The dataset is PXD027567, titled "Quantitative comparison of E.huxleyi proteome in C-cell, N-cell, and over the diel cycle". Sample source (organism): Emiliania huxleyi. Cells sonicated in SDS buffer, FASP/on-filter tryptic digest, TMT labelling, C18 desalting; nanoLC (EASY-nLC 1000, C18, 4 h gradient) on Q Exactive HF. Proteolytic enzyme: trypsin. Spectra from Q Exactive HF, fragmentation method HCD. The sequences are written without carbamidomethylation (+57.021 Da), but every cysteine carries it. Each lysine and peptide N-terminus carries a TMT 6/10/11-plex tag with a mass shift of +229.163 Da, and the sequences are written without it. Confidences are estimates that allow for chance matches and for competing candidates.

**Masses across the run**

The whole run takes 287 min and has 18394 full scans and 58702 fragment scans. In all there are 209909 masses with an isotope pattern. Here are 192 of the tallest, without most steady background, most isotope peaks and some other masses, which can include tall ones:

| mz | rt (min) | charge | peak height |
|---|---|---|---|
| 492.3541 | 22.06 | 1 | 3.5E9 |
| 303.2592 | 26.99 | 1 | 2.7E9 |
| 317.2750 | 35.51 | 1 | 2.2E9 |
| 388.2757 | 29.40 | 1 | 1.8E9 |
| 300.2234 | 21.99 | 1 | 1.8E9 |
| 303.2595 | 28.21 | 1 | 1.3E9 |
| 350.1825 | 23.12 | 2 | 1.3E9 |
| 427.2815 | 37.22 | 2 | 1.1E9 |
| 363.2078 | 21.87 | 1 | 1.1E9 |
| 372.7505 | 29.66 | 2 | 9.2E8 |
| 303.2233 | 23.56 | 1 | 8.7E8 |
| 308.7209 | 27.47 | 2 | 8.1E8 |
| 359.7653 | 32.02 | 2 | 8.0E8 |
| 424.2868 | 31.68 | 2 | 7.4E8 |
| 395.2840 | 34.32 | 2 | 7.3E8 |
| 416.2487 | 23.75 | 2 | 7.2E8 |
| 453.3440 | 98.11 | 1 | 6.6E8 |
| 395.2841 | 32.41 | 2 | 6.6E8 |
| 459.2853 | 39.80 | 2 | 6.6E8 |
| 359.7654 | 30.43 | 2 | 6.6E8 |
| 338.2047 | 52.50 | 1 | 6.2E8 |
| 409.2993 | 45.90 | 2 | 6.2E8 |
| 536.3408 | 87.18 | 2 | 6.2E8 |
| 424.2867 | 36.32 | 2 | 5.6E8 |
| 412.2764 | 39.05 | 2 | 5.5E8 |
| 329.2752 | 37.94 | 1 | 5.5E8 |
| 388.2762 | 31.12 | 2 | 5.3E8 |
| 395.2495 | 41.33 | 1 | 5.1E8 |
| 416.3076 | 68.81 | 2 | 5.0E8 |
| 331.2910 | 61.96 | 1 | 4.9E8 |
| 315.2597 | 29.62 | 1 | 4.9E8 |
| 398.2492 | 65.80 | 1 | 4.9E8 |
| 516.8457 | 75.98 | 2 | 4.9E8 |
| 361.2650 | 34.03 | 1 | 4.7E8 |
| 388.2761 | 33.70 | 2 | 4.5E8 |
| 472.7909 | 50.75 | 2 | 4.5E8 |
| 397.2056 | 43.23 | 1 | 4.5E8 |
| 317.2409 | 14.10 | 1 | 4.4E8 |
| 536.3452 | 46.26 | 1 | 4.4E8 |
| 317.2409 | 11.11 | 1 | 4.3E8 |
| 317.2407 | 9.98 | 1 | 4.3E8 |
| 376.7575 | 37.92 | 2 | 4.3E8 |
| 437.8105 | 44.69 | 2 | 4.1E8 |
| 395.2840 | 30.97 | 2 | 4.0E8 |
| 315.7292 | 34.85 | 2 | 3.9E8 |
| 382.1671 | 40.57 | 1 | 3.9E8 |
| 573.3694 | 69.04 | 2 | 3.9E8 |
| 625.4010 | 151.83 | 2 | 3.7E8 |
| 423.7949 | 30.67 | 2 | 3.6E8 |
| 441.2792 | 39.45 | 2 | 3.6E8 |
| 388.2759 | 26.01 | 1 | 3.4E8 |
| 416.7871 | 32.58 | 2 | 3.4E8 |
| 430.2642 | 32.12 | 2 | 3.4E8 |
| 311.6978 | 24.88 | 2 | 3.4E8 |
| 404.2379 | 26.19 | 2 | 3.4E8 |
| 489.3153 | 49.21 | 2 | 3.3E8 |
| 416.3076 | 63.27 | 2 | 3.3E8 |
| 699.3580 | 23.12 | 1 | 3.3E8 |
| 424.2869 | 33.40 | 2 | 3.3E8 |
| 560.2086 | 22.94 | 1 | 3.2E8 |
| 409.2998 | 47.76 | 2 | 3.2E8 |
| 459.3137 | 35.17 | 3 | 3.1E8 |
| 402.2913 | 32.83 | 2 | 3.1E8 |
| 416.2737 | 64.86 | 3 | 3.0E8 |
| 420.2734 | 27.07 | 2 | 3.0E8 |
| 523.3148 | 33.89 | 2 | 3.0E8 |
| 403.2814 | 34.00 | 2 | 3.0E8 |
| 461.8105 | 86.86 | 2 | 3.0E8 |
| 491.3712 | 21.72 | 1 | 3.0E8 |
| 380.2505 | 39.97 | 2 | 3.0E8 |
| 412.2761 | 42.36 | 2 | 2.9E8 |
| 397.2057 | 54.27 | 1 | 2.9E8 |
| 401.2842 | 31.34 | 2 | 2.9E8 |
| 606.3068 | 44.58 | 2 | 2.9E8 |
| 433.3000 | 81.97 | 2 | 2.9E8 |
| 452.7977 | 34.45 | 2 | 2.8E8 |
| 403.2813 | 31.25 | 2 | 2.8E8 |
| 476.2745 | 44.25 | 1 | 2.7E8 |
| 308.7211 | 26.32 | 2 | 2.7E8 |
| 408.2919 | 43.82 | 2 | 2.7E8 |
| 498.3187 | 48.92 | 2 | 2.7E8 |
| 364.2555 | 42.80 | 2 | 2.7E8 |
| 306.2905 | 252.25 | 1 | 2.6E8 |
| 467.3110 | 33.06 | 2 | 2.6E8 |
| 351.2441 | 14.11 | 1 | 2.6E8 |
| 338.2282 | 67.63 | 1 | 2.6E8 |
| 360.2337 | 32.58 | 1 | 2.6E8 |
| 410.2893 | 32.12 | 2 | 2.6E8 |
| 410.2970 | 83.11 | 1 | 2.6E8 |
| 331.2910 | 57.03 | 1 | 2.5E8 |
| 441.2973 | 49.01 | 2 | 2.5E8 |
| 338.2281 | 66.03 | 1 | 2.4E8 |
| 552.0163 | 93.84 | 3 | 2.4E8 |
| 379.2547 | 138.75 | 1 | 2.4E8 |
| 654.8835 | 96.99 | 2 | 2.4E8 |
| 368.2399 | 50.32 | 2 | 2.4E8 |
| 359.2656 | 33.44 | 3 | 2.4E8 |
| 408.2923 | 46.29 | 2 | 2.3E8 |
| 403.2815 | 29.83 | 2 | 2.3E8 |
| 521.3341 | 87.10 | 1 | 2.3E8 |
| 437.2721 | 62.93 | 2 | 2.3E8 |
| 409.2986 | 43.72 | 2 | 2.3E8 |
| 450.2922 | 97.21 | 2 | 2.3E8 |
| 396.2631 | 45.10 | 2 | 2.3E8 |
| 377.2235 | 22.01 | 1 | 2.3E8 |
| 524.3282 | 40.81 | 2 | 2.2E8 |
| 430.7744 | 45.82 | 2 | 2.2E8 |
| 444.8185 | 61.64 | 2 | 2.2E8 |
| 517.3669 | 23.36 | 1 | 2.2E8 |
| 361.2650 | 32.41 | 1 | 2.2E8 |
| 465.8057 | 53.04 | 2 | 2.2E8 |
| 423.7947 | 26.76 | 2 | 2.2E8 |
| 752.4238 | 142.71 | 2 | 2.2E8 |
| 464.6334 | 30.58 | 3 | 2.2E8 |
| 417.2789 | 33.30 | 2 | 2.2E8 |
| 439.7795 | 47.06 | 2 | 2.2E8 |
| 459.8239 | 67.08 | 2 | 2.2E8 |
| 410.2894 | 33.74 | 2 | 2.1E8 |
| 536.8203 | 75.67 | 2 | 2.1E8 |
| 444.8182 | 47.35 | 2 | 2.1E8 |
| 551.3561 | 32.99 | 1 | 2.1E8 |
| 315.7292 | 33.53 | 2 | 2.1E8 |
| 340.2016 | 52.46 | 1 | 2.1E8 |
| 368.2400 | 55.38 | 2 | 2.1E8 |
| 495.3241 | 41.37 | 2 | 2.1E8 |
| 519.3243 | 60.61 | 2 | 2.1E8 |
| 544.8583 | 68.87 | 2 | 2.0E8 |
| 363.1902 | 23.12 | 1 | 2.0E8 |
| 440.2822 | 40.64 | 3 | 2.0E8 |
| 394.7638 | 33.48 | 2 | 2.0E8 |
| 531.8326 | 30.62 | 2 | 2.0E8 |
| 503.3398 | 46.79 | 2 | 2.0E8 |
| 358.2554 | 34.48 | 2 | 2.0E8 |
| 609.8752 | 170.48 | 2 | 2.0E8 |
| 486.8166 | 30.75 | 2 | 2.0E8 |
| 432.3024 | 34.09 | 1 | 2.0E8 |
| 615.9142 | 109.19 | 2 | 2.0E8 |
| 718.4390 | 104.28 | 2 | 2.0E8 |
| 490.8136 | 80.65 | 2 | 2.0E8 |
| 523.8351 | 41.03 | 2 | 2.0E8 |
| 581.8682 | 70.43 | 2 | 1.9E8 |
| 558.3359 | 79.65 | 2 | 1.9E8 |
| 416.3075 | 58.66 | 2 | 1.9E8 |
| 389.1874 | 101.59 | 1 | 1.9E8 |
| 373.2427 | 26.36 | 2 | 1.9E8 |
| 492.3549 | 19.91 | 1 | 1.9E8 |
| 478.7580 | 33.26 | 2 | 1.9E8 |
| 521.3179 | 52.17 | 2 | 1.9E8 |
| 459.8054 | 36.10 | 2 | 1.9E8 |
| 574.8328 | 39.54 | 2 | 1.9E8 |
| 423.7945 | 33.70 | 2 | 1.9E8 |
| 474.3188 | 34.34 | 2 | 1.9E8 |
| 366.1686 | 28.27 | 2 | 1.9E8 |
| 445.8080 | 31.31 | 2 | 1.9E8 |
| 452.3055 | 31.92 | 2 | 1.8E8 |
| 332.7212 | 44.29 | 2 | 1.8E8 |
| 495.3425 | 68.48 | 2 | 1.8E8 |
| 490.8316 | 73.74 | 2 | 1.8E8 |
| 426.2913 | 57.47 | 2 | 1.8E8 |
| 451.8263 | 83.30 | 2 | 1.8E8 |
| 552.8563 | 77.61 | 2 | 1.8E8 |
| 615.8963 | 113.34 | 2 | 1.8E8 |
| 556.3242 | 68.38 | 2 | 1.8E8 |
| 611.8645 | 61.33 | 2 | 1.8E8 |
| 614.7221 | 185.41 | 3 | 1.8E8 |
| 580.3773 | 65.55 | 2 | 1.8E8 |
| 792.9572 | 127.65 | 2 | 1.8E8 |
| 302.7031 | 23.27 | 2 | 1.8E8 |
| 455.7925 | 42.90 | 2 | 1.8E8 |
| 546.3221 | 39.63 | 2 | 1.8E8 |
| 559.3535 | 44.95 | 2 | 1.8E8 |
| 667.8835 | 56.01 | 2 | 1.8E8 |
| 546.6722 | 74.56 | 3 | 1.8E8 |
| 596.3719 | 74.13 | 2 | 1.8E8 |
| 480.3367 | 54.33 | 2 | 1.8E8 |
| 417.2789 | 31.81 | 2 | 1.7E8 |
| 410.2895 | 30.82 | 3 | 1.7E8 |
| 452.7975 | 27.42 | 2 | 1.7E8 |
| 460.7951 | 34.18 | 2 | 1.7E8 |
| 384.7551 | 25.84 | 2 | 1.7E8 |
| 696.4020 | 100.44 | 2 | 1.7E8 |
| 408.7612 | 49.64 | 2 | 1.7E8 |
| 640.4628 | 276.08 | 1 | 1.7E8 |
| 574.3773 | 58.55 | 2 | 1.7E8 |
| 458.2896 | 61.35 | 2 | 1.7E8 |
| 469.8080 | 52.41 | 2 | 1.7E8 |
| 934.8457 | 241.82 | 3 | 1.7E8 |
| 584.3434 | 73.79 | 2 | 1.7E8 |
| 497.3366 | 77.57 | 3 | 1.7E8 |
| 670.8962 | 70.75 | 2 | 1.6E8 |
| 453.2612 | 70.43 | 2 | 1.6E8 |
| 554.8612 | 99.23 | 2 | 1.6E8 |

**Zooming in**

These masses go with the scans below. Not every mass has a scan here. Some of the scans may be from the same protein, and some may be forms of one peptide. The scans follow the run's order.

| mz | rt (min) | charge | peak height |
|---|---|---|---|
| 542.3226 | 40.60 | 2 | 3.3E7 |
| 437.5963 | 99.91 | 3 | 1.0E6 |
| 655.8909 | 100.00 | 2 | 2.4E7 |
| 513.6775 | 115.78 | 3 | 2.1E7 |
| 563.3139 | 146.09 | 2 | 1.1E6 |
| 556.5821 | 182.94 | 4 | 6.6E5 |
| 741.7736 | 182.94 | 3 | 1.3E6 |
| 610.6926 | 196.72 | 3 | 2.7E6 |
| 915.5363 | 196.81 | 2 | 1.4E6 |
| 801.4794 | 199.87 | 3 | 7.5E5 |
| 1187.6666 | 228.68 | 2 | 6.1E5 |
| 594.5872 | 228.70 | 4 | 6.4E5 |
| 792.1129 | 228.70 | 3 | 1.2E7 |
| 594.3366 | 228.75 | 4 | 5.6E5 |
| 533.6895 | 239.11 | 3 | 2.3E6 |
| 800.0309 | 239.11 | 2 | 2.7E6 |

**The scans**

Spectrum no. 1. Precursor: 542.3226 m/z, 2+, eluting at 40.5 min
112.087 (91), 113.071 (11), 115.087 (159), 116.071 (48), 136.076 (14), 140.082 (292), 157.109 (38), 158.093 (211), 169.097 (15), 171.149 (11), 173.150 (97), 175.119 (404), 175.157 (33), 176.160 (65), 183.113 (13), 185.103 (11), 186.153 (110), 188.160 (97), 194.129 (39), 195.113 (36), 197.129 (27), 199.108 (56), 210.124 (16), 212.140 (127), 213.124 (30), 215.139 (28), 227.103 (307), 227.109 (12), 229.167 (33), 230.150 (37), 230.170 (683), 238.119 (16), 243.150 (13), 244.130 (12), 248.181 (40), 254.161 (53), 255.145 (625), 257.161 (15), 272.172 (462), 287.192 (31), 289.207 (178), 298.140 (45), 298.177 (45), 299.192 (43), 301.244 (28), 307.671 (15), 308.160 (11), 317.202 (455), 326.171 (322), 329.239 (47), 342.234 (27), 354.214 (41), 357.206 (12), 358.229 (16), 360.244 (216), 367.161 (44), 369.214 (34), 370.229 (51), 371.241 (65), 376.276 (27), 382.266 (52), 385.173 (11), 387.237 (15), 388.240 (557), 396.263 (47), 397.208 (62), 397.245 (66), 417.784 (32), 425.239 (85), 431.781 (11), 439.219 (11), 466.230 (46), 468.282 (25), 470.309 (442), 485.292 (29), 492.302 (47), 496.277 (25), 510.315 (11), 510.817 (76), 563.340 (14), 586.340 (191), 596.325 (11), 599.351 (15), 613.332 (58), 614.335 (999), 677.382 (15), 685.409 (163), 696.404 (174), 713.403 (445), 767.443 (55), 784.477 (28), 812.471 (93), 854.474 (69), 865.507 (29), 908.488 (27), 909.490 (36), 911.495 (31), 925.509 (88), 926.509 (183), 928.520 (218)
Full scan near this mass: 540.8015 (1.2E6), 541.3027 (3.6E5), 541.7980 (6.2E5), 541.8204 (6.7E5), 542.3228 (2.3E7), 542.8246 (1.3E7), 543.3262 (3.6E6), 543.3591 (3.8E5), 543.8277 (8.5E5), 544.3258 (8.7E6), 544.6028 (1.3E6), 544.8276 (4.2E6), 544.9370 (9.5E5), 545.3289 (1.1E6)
Ion assignments: 175.119 -> y1 +R, 272.172 -> y2 +P, 371.241 -> y3 +V, 470.309 -> y4 +V, 599.351 -> y5 +E, 696.404 -> y6 +P, 767.443 -> y7 +A, 317.202 -> b1 +S, 388.240 -> b2 +A, 485.292 -> b3 +P, 614.335 -> b4 +E, 713.403 -> b5 +V, 812.471 -> b6 +V, 157.109 -> y1-18, 158.093 -> y1-17, 254.161 -> y2-18, 255.145 -> y2-17, 354.214 -> y3-17, 370.229 -> b2-18, 596.325 -> b4-18, 289.207 -> a1, 360.244 -> a2, 586.340 -> a4, 685.409 -> a5, 784.477 -> a6, 169.097 -> internal-AP, 197.129 -> internal-VP, 199.108 -> internal-PE-28, 227.103 -> internal-PE, 298.140 -> internal-APE, 308.160 -> internal-PEV-18, 326.171 -> internal-PEV, 397.208 -> internal-APEV, 425.239 -> internal-PEVV, 112.087 -> immonium R-17, 230.170 -> tag ion
Top candidate: SAPEVVPR (0.99)
Source protein: Phosphoglycerate kinase (EMIHUDRAFT_442739, R1F8J4)

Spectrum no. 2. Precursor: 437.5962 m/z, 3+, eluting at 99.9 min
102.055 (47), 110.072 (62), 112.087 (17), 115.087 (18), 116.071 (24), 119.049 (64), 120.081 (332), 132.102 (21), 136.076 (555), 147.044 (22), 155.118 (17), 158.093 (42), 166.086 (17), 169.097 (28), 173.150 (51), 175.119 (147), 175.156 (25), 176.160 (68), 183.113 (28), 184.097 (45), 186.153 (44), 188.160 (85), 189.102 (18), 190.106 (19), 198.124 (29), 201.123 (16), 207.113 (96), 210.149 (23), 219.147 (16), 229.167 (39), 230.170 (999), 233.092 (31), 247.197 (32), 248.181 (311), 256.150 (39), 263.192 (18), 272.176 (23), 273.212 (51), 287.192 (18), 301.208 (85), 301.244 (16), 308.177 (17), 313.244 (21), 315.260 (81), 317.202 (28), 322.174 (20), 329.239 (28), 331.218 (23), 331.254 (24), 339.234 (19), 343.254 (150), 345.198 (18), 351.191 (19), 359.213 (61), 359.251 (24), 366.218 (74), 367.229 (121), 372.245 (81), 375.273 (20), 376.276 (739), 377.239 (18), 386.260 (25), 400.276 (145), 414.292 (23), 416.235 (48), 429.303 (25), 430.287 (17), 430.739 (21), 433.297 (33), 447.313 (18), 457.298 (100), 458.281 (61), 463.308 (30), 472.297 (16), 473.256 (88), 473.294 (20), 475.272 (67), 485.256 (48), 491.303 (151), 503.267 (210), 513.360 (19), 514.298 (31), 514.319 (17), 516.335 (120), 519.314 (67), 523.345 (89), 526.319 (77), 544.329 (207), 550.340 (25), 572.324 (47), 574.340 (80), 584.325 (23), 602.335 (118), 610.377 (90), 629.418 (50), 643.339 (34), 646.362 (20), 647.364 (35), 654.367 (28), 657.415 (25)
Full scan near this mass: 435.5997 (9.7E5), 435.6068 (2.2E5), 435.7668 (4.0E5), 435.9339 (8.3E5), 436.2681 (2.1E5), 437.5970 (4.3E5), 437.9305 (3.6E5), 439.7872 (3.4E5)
Ion assignments: 376.276 -> y1 +K, 491.303 -> y2 +D, 654.367 -> y3 +Y, 343.254 -> b1 +I, 400.276 -> b2 +G, 457.298 -> b3 +G, 544.329 -> b4 +S, 657.415 -> b5 +I, 359.251 -> y1-17, 473.294 -> y2-18, 526.319 -> b4-18, 315.260 -> a1, 429.303 -> a3, 516.335 -> a4, 629.418 -> a5, 136.076 -> immonium Y, 230.170 -> tag ion
Top candidate: IGGSIYDK (0.99)
Source protein: Phosphoglycerate kinase (EMIHUDRAFT_442739, R1F8J4)

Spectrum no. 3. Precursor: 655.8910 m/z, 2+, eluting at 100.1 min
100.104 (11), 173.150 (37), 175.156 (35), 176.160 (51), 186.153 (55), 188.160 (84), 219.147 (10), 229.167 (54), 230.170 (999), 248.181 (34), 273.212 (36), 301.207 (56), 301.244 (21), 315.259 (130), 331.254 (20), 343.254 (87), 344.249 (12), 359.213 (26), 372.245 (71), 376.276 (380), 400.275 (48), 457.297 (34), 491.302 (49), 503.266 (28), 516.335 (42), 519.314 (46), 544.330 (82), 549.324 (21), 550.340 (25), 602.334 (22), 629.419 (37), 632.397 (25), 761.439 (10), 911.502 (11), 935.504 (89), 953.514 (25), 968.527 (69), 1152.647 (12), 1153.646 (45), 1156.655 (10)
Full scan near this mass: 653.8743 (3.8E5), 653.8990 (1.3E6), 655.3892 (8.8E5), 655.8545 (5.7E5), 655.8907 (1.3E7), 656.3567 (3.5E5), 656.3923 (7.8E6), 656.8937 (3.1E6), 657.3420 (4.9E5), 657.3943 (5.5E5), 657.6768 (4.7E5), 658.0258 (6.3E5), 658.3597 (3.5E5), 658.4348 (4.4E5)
The same neutral mass as scan 2, at another charge and at about the same time. Recurring here: that scan's b1, b2, b3, b4, y1 and y2.
Ion assignments: 376.276 -> y1 +K, 491.302 -> y2 +D, 911.502 -> y6, 968.527 -> y7 +G, 343.254 -> b1 +I, 400.275 -> b2 +G, 457.297 -> b3 +G, 544.330 -> b4 +S, 935.504 -> b7 +IYD, 315.259 -> a1, 516.335 -> a4, 230.170 -> tag ion
Top candidate: IGGSIYDK (0.99)
Source protein: Phosphoglycerate kinase (EMIHUDRAFT_442739, R1F8J4)

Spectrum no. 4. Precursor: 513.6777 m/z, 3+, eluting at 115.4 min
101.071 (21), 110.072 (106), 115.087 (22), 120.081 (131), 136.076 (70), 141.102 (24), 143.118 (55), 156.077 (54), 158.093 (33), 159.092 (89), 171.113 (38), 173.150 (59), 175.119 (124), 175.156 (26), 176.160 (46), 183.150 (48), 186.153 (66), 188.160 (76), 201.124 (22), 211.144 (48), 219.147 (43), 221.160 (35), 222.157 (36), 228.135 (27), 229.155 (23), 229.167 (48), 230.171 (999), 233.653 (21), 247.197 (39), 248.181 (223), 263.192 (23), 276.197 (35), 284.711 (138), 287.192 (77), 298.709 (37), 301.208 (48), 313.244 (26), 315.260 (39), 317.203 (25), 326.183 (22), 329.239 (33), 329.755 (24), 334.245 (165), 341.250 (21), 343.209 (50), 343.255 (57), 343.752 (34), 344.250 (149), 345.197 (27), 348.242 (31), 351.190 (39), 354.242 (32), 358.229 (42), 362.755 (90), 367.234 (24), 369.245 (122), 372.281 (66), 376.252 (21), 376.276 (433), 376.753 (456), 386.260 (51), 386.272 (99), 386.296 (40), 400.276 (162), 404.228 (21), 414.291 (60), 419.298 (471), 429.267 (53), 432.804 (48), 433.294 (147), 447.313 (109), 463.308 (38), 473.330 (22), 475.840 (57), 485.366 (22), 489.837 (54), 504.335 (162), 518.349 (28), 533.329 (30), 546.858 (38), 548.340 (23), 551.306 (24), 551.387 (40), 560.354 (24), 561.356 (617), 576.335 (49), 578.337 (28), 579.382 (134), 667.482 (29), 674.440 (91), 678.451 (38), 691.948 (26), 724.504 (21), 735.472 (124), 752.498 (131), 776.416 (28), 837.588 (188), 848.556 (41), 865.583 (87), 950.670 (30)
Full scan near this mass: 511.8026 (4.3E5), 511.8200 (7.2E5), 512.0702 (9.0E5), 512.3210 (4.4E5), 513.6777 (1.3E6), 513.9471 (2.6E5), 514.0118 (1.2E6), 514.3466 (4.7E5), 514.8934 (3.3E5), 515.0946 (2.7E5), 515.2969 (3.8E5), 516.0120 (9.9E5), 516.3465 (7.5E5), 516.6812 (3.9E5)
Ion assignments: 376.276 -> y1 +K, 447.313 -> y2 +A, 504.335 -> y3 +G, 561.356 -> y4 +G, 674.440 -> y5 +I, 386.272 -> b1 +R, 298.709 -> b3^2+ +PL, 348.242 -> b4^2+ +V, 752.498 -> b5 +G, 376.753 -> b5^2+, 865.583 -> b6 +I, 433.294 -> b6^2+, 489.837 -> b7^2+ +I, 518.349 -> b8^2+ +G, 546.858 -> b9^2+ +G, 233.653 -> b2-17^2+, 579.382 -> b3-17, 678.451 -> b4-17, 735.472 -> b5-17, 848.556 -> b6-17, 724.504 -> a5, 837.588 -> a6, 228.135 -> internal-IGG, 367.234 -> internal-PLVG, 230.171 -> tag ion
Top candidate: RPLVGIIGGAK (0.99)
Source protein: Phosphoglycerate kinase (EMIHUDRAFT_442739, R1F8J4)

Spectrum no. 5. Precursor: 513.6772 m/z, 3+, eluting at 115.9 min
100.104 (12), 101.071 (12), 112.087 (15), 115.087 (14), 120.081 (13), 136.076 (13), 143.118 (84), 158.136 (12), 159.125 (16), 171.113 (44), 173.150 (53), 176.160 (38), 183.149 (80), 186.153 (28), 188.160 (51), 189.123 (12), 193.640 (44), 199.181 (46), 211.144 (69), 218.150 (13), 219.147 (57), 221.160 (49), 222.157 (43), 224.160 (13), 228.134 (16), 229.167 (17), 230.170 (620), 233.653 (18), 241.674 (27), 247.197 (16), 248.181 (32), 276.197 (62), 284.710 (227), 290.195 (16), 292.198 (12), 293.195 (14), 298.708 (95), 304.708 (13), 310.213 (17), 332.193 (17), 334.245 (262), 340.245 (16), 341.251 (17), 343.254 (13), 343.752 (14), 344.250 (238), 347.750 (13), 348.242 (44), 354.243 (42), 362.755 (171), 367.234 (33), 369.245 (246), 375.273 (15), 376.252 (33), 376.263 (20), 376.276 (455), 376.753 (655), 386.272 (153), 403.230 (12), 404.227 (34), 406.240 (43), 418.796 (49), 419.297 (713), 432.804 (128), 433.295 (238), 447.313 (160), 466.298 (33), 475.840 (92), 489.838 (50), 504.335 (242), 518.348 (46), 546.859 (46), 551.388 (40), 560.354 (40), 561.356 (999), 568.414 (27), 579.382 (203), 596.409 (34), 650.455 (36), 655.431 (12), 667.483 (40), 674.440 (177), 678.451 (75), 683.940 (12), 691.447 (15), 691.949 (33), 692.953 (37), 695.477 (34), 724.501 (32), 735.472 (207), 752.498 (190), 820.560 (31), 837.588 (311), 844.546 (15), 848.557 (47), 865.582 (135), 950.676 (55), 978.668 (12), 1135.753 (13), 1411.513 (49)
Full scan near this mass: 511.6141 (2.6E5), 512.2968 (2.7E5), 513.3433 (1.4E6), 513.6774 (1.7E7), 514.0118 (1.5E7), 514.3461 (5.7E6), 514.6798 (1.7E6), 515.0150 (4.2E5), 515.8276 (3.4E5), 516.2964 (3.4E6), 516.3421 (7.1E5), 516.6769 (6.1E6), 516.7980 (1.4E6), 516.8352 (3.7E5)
Same precursor as scan 4. The peaks in common include scan 4's b7^2+, b8^2+, b9^2+, y1, y2, y3, y4 and y5.
Ion assignments: 376.276 -> y1 +K, 447.313 -> y2 +A, 224.160 -> y2^2+, 504.335 -> y3 +G, 561.356 -> y4 +G, 674.440 -> y5 +I, 844.546 -> y7 +GI, 386.272 -> b1 +R, 193.640 -> b1^2+, 596.409 -> b3 +PL, 298.708 -> b3^2+, 695.477 -> b4 +V, 348.242 -> b4^2+, 752.498 -> b5 +G, 376.753 -> b5^2+, 865.582 -> b6 +I, 433.295 -> b6^2+, 978.668 -> b7 +I, 489.838 -> b7^2+, 518.348 -> b8^2+ +G, 546.859 -> b9^2+ +G, 466.298 -> b2-17, 233.653 -> b2-17^2+, 579.382 -> b3-17, 290.195 -> b3-17^2+, 678.451 -> b4-17, 735.472 -> b5-17, 848.557 -> b6-17, 568.414 -> a3, 667.483 -> a4, 724.501 -> a5, 837.588 -> a6, 950.676 -> a7, 143.118 -> internal-GI-28, 171.113 -> internal-GI, 183.149 -> internal-PL-28, 211.144 -> internal-PL, 228.134 -> internal-IGG, 310.213 -> internal-PLV, 367.234 -> internal-PLVG, 112.087 -> immonium R-17, 230.170 -> tag ion
Top candidate: RPLVGIIGGAK (0.99)
Source protein: Phosphoglycerate kinase (EMIHUDRAFT_442739, R1F8J4)

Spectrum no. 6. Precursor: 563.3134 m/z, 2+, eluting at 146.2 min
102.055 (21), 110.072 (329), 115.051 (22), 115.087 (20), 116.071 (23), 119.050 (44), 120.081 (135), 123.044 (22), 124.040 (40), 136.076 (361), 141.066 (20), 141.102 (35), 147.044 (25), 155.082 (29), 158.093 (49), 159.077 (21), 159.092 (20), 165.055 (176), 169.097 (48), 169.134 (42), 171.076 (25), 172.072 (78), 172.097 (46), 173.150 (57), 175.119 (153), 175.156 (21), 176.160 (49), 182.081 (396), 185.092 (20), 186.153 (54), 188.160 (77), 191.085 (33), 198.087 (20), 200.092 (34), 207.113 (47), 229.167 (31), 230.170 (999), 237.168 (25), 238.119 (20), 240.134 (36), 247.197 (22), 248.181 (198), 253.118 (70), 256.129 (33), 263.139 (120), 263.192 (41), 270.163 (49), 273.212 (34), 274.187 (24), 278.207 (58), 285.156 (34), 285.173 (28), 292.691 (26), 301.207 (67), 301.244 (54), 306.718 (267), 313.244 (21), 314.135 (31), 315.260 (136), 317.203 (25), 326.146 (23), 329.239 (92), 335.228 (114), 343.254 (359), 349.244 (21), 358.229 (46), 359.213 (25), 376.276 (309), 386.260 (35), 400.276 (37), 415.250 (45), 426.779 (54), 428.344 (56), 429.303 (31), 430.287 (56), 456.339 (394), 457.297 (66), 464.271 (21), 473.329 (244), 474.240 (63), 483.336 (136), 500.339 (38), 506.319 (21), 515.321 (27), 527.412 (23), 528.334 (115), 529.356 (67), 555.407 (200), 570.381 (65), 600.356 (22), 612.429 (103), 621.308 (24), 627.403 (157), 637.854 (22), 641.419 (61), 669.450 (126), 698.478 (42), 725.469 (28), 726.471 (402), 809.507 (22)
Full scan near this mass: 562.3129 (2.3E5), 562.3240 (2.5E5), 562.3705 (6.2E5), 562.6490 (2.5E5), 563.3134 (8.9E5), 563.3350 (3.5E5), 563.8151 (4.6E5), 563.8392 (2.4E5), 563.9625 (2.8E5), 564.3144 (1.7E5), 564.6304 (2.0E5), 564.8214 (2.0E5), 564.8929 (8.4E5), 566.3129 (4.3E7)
Ion assignments: 182.081 -> y1 +Y, 253.118 -> y2 +A, 343.254 -> b1 +L, 456.339 -> b2 +I, 555.407 -> b3 +V, 612.429 -> b4 +G, 669.450 -> b5 +G, 726.471 -> b6 +G, 809.507 -> b7-64, 315.260 -> a1, 428.344 -> a2, 527.412 -> a3, 698.478 -> a6, 172.072 -> internal-GGG, 136.076 -> immonium Y, 230.170 -> tag ion
Top candidate: LIVGGGM(ox)AY (0.99)
Source protein: Phosphoglycerate kinase (EMIHUDRAFT_442739, R1F8J4)

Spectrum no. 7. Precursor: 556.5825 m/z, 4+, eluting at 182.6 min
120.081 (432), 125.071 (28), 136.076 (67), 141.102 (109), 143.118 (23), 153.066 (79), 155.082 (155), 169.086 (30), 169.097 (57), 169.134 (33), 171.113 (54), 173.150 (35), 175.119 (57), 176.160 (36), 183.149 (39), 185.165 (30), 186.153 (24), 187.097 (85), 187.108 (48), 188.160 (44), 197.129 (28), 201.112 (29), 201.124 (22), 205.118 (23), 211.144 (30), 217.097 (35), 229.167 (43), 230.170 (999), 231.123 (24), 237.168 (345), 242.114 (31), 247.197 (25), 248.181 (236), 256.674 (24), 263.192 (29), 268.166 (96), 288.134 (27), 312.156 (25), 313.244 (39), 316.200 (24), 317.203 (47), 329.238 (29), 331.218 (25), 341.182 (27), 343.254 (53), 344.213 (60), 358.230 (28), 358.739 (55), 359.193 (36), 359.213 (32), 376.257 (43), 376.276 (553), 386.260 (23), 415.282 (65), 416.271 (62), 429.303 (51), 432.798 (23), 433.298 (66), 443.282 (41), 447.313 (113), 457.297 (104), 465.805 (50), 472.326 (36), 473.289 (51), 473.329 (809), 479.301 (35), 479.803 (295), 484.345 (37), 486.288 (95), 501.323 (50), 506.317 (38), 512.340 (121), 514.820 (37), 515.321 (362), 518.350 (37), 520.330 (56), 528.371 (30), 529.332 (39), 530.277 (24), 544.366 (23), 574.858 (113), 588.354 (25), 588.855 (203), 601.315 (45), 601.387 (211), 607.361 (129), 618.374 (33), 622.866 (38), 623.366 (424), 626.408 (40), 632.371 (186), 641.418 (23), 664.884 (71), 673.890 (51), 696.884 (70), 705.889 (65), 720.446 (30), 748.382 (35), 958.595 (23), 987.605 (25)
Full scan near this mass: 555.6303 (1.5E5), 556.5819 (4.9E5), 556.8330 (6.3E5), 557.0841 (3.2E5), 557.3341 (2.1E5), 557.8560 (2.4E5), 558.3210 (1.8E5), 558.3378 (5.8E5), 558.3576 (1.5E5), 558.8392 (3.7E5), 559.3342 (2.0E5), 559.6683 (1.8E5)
Ion assignments: 376.276 -> y1 +K, 473.329 -> y2 +P, 237.168 -> y2^2+, 544.366 -> y3 +A, 601.387 -> y4 +G, 358.739 -> b2^2+ +KE, 415.282 -> b3^2+ +L, 958.595 -> b4 +E, 479.803 -> b4^2+, 515.321 -> b5^2+ +A, 588.855 -> b6^2+ +F, 632.371 -> b7^2+ +S, 705.889 -> b8^2+ +M(ox), 506.317 -> b5-18^2+, 623.366 -> b7-18^2+, 696.884 -> b8-18^2+, 141.102 -> internal-AP-28, 143.118 -> internal-LG-28, 169.097 -> internal-AP, 171.113 -> internal-LG, 120.081 -> immonium F, 230.170 -> tag ion
Top candidate: KELEAFSM(ox)VLGAPK (0.99)
Source protein: Phosphoglycerate kinase (EMIHUDRAFT_442739, R1F8J4)

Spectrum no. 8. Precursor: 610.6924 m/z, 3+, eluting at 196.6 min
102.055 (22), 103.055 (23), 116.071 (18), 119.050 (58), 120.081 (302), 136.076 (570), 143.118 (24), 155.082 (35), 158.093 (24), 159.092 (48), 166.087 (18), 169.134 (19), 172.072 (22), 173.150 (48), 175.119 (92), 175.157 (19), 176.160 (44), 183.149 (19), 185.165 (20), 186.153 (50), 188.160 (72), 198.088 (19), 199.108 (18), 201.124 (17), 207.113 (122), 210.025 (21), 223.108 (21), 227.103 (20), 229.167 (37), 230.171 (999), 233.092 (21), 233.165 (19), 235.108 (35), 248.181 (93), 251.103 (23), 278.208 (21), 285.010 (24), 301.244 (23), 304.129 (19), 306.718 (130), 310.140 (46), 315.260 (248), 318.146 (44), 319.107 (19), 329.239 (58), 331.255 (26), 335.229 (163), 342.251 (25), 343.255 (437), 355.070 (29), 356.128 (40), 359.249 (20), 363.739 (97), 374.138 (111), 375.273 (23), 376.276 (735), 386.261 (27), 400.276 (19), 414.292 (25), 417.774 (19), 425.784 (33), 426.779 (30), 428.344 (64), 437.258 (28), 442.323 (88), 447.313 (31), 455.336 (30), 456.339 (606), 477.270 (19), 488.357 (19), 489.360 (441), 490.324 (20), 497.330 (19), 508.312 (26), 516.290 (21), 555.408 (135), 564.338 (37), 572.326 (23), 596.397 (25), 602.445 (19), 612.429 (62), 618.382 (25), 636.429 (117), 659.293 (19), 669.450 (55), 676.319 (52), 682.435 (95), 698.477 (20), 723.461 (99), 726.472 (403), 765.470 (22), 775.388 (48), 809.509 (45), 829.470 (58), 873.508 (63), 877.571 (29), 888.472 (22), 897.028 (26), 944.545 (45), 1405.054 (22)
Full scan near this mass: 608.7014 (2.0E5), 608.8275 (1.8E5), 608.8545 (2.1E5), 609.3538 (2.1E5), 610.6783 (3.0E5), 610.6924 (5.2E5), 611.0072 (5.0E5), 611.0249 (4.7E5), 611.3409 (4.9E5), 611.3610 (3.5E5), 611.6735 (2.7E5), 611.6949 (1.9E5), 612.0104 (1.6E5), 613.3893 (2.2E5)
Relative to scan 6, the neutral mass is about 704.44 Da heavier. Shared peaks include that scan's b1, b2, b3, b4, b5 and b6.
Ion assignments: 376.276 -> y1 +K, 489.360 -> y2 +L, 636.429 -> y3 +F, 723.461 -> y4 +S, 343.255 -> b1 +L, 456.339 -> b2 +I, 555.408 -> b3 +V, 612.429 -> b4 +G, 669.450 -> b5 +G, 726.472 -> b6 +G, 873.508 -> b7 +M(ox), 944.545 -> b8 +A, 359.249 -> y1-17, 809.509 -> b7-64, 315.260 -> a1, 428.344 -> a2, 698.477 -> a6, 172.072 -> internal-GGG, 207.113 -> internal-AY-28, 223.108 -> internal-YS-28, 233.092 -> internal-YS-18, 235.108 -> internal-AY, 251.103 -> internal-YS, 319.107 -> internal-GGGM(ox), 120.081 -> immonium F, 136.076 -> immonium Y, 230.171 -> tag ion
Top candidate: LIVGGGM(ox)AYSFLK (0.99)
Source protein: Phosphoglycerate kinase (EMIHUDRAFT_442739, R1F8J4)

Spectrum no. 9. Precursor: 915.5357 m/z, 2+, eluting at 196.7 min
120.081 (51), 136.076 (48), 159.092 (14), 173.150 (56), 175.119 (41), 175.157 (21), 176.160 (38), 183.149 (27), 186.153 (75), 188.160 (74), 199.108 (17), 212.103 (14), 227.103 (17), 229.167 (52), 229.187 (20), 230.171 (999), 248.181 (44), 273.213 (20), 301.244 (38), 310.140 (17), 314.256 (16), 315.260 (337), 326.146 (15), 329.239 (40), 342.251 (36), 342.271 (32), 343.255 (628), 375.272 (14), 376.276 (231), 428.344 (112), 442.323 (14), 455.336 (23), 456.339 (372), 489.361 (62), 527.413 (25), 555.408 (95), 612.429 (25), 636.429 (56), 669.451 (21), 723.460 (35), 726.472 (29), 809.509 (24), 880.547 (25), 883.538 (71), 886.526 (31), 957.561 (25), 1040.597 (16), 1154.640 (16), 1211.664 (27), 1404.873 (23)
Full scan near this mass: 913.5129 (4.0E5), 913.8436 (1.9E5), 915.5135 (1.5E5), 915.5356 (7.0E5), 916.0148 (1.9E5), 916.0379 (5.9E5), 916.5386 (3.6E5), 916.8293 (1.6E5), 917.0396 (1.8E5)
The same neutral mass as scan 8, at another charge and at about the same time. Recurring here: that scan's b3, b4, b5, b6, y1, y2, y3 and y4.
Ion assignments: 376.276 -> y1 +K, 489.361 -> y2 +L, 636.429 -> y3 +F, 723.460 -> y4 +S, 886.526 -> y5 +Y, 957.561 -> y6 +A, 343.255 -> b1 +L, 456.339 -> b2 +I, 555.408 -> b3 +V, 612.429 -> b4 +G, 669.451 -> b5 +G, 726.472 -> b6 +G, 1040.597 -> y7-64, 1154.640 -> y9-64, 1211.664 -> y10-64, 809.509 -> b7-64, 880.547 -> b8-64, 315.260 -> a1, 428.344 -> a2, 527.413 -> a3, 883.538 -> prec-64^2+, 120.081 -> immonium F, 136.076 -> immonium Y, 230.171 -> tag ion
Top candidate: LIVGGGM(ox)AYSFLK (0.99)
Source protein: Phosphoglycerate kinase (EMIHUDRAFT_442739, R1F8J4)

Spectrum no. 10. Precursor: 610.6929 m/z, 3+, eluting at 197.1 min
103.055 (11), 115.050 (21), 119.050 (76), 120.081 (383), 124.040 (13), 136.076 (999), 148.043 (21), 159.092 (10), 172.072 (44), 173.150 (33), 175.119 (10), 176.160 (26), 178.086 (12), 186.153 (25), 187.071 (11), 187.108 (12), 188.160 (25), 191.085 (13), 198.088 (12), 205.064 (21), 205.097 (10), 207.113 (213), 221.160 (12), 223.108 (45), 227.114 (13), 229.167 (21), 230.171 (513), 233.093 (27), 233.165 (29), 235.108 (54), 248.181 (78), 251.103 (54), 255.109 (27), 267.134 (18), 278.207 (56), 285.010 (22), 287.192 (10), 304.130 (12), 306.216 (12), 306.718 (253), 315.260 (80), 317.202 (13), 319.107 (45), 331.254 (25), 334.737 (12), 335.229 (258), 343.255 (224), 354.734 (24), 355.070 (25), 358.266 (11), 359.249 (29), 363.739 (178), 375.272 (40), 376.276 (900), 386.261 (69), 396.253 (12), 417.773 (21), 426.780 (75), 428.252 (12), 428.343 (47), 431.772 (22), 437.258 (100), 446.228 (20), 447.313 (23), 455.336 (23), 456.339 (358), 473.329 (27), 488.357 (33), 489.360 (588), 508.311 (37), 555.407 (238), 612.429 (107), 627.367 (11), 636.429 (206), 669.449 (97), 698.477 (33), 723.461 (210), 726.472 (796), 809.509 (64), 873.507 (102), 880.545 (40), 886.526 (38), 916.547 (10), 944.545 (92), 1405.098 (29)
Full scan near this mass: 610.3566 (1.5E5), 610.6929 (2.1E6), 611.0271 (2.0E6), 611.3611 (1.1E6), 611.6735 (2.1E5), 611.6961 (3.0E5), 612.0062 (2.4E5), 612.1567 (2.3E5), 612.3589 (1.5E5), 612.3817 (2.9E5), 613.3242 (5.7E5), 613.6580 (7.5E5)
The same neutral mass as scan 9, at another charge and at about the same time. Recurring here: that scan's b4, b5, b6, y1, y2, y3, y4 and y5.
Ion assignments: 376.276 -> y1 +K, 489.360 -> y2 +L, 636.429 -> y3 +F, 723.461 -> y4 +S, 886.526 -> y5 +Y, 343.255 -> b1 +L, 456.339 -> b2 +I, 555.407 -> b3 +V, 612.429 -> b4 +G, 669.449 -> b5 +G, 726.472 -> b6 +G, 873.507 -> b7 +M(ox), 944.545 -> b8 +A, 358.266 -> y1-18, 359.249 -> y1-17, 809.509 -> b7-64, 880.545 -> b8-64, 315.260 -> a1, 428.343 -> a2, 698.477 -> a6, 916.547 -> a8, 115.050 -> internal-GG, 172.072 -> internal-GGG, 205.064 -> internal-GM(ox), 207.113 -> internal-AY-28, 223.108 -> internal-YS-28, 233.093 -> internal-YS-18, 235.108 -> internal-AY, 251.103 -> internal-YS, 319.107 -> internal-GGGM(ox), 120.081 -> immonium F, 136.076 -> immonium Y, 230.171 -> tag ion
Top candidate: LIVGGGM(ox)AYSFLK (0.99)
Source protein: Phosphoglycerate kinase (EMIHUDRAFT_442739, R1F8J4)

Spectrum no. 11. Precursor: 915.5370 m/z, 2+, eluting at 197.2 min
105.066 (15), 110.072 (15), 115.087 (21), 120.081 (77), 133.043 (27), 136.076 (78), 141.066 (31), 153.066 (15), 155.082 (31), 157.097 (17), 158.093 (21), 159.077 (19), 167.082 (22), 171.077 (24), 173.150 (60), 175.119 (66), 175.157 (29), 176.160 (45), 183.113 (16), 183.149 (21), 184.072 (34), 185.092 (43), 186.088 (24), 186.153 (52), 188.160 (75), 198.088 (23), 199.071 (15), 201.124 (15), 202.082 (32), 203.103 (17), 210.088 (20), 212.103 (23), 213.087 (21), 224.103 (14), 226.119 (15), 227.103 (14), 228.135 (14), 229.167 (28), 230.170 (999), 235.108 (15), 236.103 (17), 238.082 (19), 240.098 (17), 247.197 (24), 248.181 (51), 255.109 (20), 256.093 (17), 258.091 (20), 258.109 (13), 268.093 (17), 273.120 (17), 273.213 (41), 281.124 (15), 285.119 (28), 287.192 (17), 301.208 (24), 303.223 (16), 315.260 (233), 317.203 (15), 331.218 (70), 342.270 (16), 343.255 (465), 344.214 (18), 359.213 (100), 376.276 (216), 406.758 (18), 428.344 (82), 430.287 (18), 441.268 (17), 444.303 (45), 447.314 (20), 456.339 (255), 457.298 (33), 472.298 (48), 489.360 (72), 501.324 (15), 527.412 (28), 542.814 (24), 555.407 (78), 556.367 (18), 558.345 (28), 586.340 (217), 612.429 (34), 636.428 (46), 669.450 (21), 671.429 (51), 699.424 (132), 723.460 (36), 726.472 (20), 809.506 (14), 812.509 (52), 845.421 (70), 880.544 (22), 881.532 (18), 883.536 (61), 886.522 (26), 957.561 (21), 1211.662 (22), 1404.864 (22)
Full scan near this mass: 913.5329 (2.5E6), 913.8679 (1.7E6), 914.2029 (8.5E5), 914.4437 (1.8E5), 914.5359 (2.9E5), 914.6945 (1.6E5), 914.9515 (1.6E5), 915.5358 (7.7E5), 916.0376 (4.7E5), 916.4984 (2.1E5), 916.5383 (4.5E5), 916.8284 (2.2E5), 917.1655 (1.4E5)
The same neutral mass as scan 10, at another charge and at about the same time. The peaks in common include scan 10's b4, b5, b6, y1, y2, y3, y4 and y5.
Ion assignments: 376.276 -> y1 +K, 489.360 -> y2 +L, 636.428 -> y3 +F, 723.460 -> y4 +S, 886.522 -> y5 +Y, 957.561 -> y6 +A, 343.255 -> b1 +L, 456.339 -> b2 +I, 555.407 -> b3 +V, 612.429 -> b4 +G, 669.450 -> b5 +G, 726.472 -> b6 +G, 1211.662 -> y10-64, 809.506 -> b7-64, 880.544 -> b8-64, 315.260 -> a1, 428.344 -> a2, 527.412 -> a3, 883.536 -> prec-64^2+, 120.081 -> immonium F, 136.076 -> immonium Y, 230.170 -> tag ion
Top candidate: LIVGGGM(ox)AYSFLK (0.99)
Source protein: Phosphoglycerate kinase (EMIHUDRAFT_442739, R1F8J4)

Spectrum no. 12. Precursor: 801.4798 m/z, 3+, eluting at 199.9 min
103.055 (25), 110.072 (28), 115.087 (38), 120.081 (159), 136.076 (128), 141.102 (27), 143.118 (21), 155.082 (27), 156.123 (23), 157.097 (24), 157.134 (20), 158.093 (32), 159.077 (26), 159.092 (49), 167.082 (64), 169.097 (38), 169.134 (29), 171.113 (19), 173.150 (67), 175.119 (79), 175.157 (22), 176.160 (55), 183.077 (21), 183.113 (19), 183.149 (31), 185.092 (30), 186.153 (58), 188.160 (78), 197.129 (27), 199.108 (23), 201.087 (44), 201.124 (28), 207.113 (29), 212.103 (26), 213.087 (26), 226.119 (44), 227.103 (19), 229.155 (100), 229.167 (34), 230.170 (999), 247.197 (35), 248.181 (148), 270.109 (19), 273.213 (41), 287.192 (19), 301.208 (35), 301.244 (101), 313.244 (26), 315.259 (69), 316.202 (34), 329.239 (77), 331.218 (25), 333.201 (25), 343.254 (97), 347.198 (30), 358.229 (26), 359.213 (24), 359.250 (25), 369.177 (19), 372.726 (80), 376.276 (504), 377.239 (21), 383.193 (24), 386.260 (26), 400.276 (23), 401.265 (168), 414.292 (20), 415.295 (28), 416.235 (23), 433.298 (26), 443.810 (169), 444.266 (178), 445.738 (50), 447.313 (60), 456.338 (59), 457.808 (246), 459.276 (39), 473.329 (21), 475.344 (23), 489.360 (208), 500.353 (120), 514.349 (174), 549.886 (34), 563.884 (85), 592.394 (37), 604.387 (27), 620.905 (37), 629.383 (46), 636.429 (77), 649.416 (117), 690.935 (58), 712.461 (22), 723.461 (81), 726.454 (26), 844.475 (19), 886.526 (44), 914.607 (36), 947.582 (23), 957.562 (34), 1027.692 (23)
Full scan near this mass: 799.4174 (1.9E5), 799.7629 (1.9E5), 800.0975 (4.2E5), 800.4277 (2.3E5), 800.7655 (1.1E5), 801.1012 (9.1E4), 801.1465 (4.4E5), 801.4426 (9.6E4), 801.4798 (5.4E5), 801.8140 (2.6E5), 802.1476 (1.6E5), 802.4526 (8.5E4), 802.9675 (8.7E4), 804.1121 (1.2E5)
Ion assignments: 376.276 -> y1 +K, 489.360 -> y2 +L, 636.429 -> y3 +F, 723.461 -> y4 +S, 886.526 -> y5 +Y, 957.562 -> y6 +A, 329.239 -> b1 +V, 444.266 -> b2 +D, 401.265 -> b3^2+ +K, 914.607 -> b4 +L, 457.808 -> b4^2+, 1027.692 -> b5 +I, 514.349 -> b5^2+, 563.884 -> b6^2+ +V, 592.394 -> b7^2+ +G, 620.905 -> b8^2+ +G, 649.416 -> b9^2+ +G, 359.250 -> y1-17, 301.244 -> a1, 120.081 -> immonium F, 136.076 -> immonium Y, 230.170 -> tag ion
Top candidate: VDKLIVGGGM(ox)AYSFLK via the M+1 peak (0.99)
Source protein: Phosphoglycerate kinase (EMIHUDRAFT_442739, R1F8J4)

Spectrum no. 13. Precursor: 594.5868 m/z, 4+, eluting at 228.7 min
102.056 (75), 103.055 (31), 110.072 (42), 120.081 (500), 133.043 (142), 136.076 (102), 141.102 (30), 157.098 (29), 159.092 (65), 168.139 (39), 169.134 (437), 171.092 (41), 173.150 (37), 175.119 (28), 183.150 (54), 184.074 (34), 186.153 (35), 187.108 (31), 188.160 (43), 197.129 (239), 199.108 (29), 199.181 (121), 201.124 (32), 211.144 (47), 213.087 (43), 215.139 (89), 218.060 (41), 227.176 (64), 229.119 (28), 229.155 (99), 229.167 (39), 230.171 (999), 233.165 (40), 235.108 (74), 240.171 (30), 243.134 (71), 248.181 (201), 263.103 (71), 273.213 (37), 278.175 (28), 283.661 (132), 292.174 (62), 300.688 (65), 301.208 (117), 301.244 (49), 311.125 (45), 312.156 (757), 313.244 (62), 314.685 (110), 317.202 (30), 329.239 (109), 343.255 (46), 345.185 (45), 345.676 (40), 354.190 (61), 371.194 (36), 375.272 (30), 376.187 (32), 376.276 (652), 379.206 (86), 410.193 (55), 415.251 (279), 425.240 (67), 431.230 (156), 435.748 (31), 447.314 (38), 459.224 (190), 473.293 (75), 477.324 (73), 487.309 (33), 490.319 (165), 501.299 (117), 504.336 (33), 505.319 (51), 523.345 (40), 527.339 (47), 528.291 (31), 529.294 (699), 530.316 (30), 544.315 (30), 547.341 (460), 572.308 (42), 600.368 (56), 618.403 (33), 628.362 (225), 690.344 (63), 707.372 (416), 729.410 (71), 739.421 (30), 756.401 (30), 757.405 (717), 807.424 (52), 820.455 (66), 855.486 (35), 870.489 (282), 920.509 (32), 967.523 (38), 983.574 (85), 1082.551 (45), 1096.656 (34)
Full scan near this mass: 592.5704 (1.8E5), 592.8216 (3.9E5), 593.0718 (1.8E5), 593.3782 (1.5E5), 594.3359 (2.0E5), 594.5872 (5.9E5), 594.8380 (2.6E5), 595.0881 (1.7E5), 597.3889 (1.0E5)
Ion assignments: 376.276 -> y1 +K, 490.319 -> y2 +N, 547.341 -> y3 +G, 707.372 -> y4 +C, 354.190 -> y4^2+, 820.455 -> y5 +I, 967.523 -> y6 +F, 1082.551 -> y7 +D, 301.208 -> b1 +A, 415.251 -> b2 +N, 529.294 -> b3 +N, 628.362 -> b4 +V, 757.405 -> b5 +E, 870.489 -> b6 +I, 983.574 -> b7 +I, 1096.656 -> b8 +L, 473.293 -> y2-17, 530.316 -> y3-17, 690.344 -> y4-17, 345.676 -> y4-17^2+, 273.213 -> a1, 501.299 -> a3, 600.368 -> a4, 729.410 -> a5, 169.134 -> internal-PV-28, 183.150 -> internal-LP-28, 197.129 -> internal-PV, 199.181 -> internal-II-28, 201.124 -> internal-VE-28, 211.144 -> internal-LP, 215.139 -> internal-EI-28, 218.060 -> internal-CG, 227.176 -> internal-II, 229.119 -> internal-VE, 235.108 -> internal-DF-28, 243.134 -> internal-EI, 263.103 -> internal-DF, 312.156 -> internal-PVD, 376.187 -> internal-DFI, 425.240 -> internal-LPVD, 459.224 -> internal-PVDF, 572.308 -> internal-PVDFI, 102.056 -> immonium E, 120.081 -> immonium F, 133.043 -> immonium C(cam), 230.171 -> tag ion
Top candidate: ANNVEIILPVDFICGNK via the M+1 peak (0.99)
Source protein: Phosphoglycerate kinase (EMIHUDRAFT_442739, R1F8J4)

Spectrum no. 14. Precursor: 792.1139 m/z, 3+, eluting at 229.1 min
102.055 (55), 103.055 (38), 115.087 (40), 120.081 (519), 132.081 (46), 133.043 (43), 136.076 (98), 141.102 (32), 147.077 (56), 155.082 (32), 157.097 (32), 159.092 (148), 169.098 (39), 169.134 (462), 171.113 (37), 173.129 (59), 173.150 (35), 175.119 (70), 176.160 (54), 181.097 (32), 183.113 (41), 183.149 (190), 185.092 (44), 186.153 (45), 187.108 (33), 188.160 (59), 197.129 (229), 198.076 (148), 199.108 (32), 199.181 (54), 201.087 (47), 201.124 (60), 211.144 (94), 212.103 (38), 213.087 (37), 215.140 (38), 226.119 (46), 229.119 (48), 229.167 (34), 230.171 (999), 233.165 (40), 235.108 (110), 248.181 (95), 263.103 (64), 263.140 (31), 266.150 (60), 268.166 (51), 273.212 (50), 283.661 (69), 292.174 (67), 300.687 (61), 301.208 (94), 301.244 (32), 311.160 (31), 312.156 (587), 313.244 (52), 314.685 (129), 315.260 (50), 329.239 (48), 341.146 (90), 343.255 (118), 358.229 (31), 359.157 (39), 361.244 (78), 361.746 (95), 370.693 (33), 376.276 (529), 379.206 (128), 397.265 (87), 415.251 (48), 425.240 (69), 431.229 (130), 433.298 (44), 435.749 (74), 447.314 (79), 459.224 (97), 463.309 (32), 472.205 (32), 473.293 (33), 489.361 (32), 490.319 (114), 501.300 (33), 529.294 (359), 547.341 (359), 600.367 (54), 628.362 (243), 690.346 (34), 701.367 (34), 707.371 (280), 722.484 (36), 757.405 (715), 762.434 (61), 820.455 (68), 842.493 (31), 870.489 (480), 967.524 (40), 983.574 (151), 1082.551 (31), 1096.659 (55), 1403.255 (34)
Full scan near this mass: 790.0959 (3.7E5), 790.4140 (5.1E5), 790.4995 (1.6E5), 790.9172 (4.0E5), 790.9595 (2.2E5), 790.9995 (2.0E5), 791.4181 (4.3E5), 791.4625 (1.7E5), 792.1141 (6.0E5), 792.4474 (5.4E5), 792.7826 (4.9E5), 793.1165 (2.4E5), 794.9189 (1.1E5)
Ion assignments: 376.276 -> y1 +K, 490.319 -> y2 +N, 547.341 -> y3 +G, 707.371 -> y4 +C, 820.455 -> y5 +I, 967.524 -> y6 +F, 1082.551 -> y7 +D, 301.208 -> b1 +A, 415.251 -> b2 +N, 529.294 -> b3 +N, 628.362 -> b4 +V, 757.405 -> b5 +E, 870.489 -> b6 +I, 983.574 -> b7 +I, 1096.659 -> b8 +L, 473.293 -> y2-17, 690.346 -> y4-17, 273.212 -> a1, 501.300 -> a3, 600.367 -> a4, 842.493 -> a6, 312.156 -> internal-PVD, 425.240 -> internal-LPVD, 459.224 -> internal-PVDF, 102.055 -> immonium E, 120.081 -> immonium F, 133.043 -> immonium C(cam), 230.171 -> tag ion
Top candidate: ANNVEIILPVDFICGNK (0.99)
Source protein: Phosphoglycerate kinase (EMIHUDRAFT_442739, R1F8J4)

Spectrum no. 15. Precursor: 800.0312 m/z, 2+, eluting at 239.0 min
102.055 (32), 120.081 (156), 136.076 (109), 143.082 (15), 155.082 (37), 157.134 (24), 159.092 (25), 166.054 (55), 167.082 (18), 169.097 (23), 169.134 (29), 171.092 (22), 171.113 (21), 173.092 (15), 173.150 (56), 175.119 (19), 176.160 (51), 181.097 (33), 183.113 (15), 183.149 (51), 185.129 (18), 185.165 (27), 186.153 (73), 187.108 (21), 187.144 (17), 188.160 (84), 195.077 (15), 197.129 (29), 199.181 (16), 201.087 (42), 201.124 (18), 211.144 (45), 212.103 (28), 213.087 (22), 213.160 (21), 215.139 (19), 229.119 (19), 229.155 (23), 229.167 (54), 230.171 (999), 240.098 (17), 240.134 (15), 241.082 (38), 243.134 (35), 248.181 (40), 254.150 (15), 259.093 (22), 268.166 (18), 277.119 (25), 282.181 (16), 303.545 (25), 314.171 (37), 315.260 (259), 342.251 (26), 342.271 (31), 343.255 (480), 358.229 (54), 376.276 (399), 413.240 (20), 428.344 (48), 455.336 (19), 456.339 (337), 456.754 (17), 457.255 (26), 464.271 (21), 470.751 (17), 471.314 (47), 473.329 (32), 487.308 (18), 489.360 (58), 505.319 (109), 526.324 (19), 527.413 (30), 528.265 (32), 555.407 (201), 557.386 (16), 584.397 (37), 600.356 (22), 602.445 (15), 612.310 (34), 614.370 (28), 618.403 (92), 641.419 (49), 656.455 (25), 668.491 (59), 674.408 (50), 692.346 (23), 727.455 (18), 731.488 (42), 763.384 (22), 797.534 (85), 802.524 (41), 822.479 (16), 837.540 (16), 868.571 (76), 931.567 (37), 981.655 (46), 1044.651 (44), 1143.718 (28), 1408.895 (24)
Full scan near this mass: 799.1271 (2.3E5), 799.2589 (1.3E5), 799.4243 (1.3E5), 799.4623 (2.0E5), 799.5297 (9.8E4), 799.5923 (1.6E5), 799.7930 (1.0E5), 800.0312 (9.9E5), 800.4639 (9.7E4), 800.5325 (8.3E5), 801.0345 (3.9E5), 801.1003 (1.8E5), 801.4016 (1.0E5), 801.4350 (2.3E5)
Ion assignments: 376.276 -> y1 +K, 505.319 -> y2 +E, 618.403 -> y3 +L, 731.488 -> y4 +L, 802.524 -> y5 +A, 931.567 -> y6 +E, 1044.651 -> y7 +L, 1143.718 -> y8 +V, 343.255 -> b1 +I, 456.339 -> b2 +I, 555.407 -> b3 +V, 668.491 -> b4 +L, 797.534 -> b5 +E, 868.571 -> b6 +A, 981.655 -> b7 +L, 487.308 -> y2-18, 315.260 -> a1, 428.344 -> a2, 527.413 -> a3, 157.134 -> internal-AL-28, 173.092 -> internal-EA-28, 185.129 -> internal-AL, 185.165 -> internal-IV-28, 201.087 -> internal-EA, 213.160 -> internal-IV, 215.139 -> internal-LE-28, 243.134 -> internal-LE, 314.171 -> internal-LEA, 413.240 -> internal-VLEA, 102.055 -> immonium E, 230.171 -> tag ion
Top candidate: IIVLEALLEK (0.99)
Source protein: Phosphoglycerate kinase (EMIHUDRAFT_442739, R1F8J4)

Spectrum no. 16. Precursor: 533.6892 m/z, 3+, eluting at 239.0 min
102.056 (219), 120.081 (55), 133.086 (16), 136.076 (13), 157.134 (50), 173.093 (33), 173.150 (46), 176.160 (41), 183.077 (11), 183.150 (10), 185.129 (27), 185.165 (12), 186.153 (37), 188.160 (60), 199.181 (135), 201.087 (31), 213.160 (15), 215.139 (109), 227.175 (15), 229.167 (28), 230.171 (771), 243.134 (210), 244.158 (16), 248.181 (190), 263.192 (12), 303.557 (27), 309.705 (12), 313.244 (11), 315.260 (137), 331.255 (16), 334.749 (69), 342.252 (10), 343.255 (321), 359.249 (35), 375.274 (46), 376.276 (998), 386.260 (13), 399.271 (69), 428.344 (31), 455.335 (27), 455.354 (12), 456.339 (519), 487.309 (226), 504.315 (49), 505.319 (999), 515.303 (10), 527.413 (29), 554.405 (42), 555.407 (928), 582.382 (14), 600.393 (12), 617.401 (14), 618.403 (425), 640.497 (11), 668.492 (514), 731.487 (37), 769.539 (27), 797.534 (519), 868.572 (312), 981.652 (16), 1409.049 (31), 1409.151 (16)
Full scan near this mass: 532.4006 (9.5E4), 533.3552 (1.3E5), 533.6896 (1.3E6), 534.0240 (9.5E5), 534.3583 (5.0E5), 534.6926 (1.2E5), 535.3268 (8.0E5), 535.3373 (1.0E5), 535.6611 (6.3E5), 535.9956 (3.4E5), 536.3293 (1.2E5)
Same neutral mass as scan 15, at another charge and at about the same time. The peaks in common include that scan's b4, b5, b6, b7, y1, y2, y3 and y4.
Ion assignments: 376.276 -> y1 +K, 505.319 -> y2 +E, 618.403 -> y3 +L, 309.705 -> y3^2+, 731.487 -> y4 +L, 343.255 -> b1 +I, 456.339 -> b2 +I, 555.407 -> b3 +V, 668.492 -> b4 +L, 797.534 -> b5 +E, 868.572 -> b6 +A, 981.652 -> b7 +L, 359.249 -> y1-17, 487.309 -> y2-18, 244.158 -> y2-18^2+, 600.393 -> y3-18, 315.260 -> a1, 428.344 -> a2, 527.413 -> a3, 640.497 -> a4, 769.539 -> a5, 157.134 -> internal-AL-28, 173.093 -> internal-EA-28, 183.077 -> internal-EA-18, 185.129 -> internal-AL, 185.165 -> internal-IV-28, 199.181 -> internal-LL-28, 201.087 -> internal-EA, 213.160 -> internal-IV, 215.139 -> internal-LE-28, 227.175 -> internal-LL, 243.134 -> internal-LE, 102.056 -> immonium E, 230.171 -> tag ion
Top candidate: IIVLEALLEK (0.99)
Source protein: Phosphoglycerate kinase (EMIHUDRAFT_442739, R1F8J4)

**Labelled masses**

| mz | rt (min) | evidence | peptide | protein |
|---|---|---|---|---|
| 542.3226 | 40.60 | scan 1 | SAPEVVPR | Phosphoglycerate kinase (R1F8J4) |
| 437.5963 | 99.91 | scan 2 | IGGSIYDK | Phosphoglycerate kinase (R1F8J4) |
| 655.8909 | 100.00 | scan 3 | IGGSIYDK | Phosphoglycerate kinase (R1F8J4) |
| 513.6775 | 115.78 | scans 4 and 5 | RPLVGIIGGAK | Phosphoglycerate kinase (R1F8J4) |
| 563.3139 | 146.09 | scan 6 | LIVGGGM(ox)AY | Phosphoglycerate kinase (R1F8J4) |
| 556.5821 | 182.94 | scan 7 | KELEAFSM(ox)VLGAPK | Phosphoglycerate kinase (R1F8J4) |
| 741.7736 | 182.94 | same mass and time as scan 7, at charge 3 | KELEAFSM(ox)VLGAPK | Phosphoglycerate kinase (R1F8J4) |
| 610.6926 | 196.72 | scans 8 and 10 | LIVGGGM(ox)AYSFLK | Phosphoglycerate kinase (R1F8J4) |
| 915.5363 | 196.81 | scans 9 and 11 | LIVGGGM(ox)AYSFLK | Phosphoglycerate kinase (R1F8J4) |
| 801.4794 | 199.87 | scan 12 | VDKLIVGGGM(ox)AYSFLK via the M+1 peak | Phosphoglycerate kinase (R1F8J4) |
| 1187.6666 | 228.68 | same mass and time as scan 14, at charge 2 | ANNVEIILPVDFICGNK | Phosphoglycerate kinase (R1F8J4) |
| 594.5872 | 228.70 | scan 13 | ANNVEIILPVDFICGNK via the M+1 peak | Phosphoglycerate kinase (R1F8J4) |
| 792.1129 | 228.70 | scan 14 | ANNVEIILPVDFICGNK | Phosphoglycerate kinase (R1F8J4) |
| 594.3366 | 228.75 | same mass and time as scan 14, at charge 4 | ANNVEIILPVDFICGNK | Phosphoglycerate kinase (R1F8J4) |
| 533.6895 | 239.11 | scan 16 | IIVLEALLEK | Phosphoglycerate kinase (R1F8J4) |
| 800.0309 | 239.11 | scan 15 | IIVLEALLEK | Phosphoglycerate kinase (R1F8J4) |

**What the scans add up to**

- Scans 1, 2, 3, 4, 5, 6, 7, 8, 9, 10, 11, 12, 13, 14, 15 and 16: 9 peptides of Phosphoglycerate kinase (EMIHUDRAFT_442739, R1F8J4). These scans cover residues 195-219, 224-249, 256-271 and 278-294 of its 421 residues.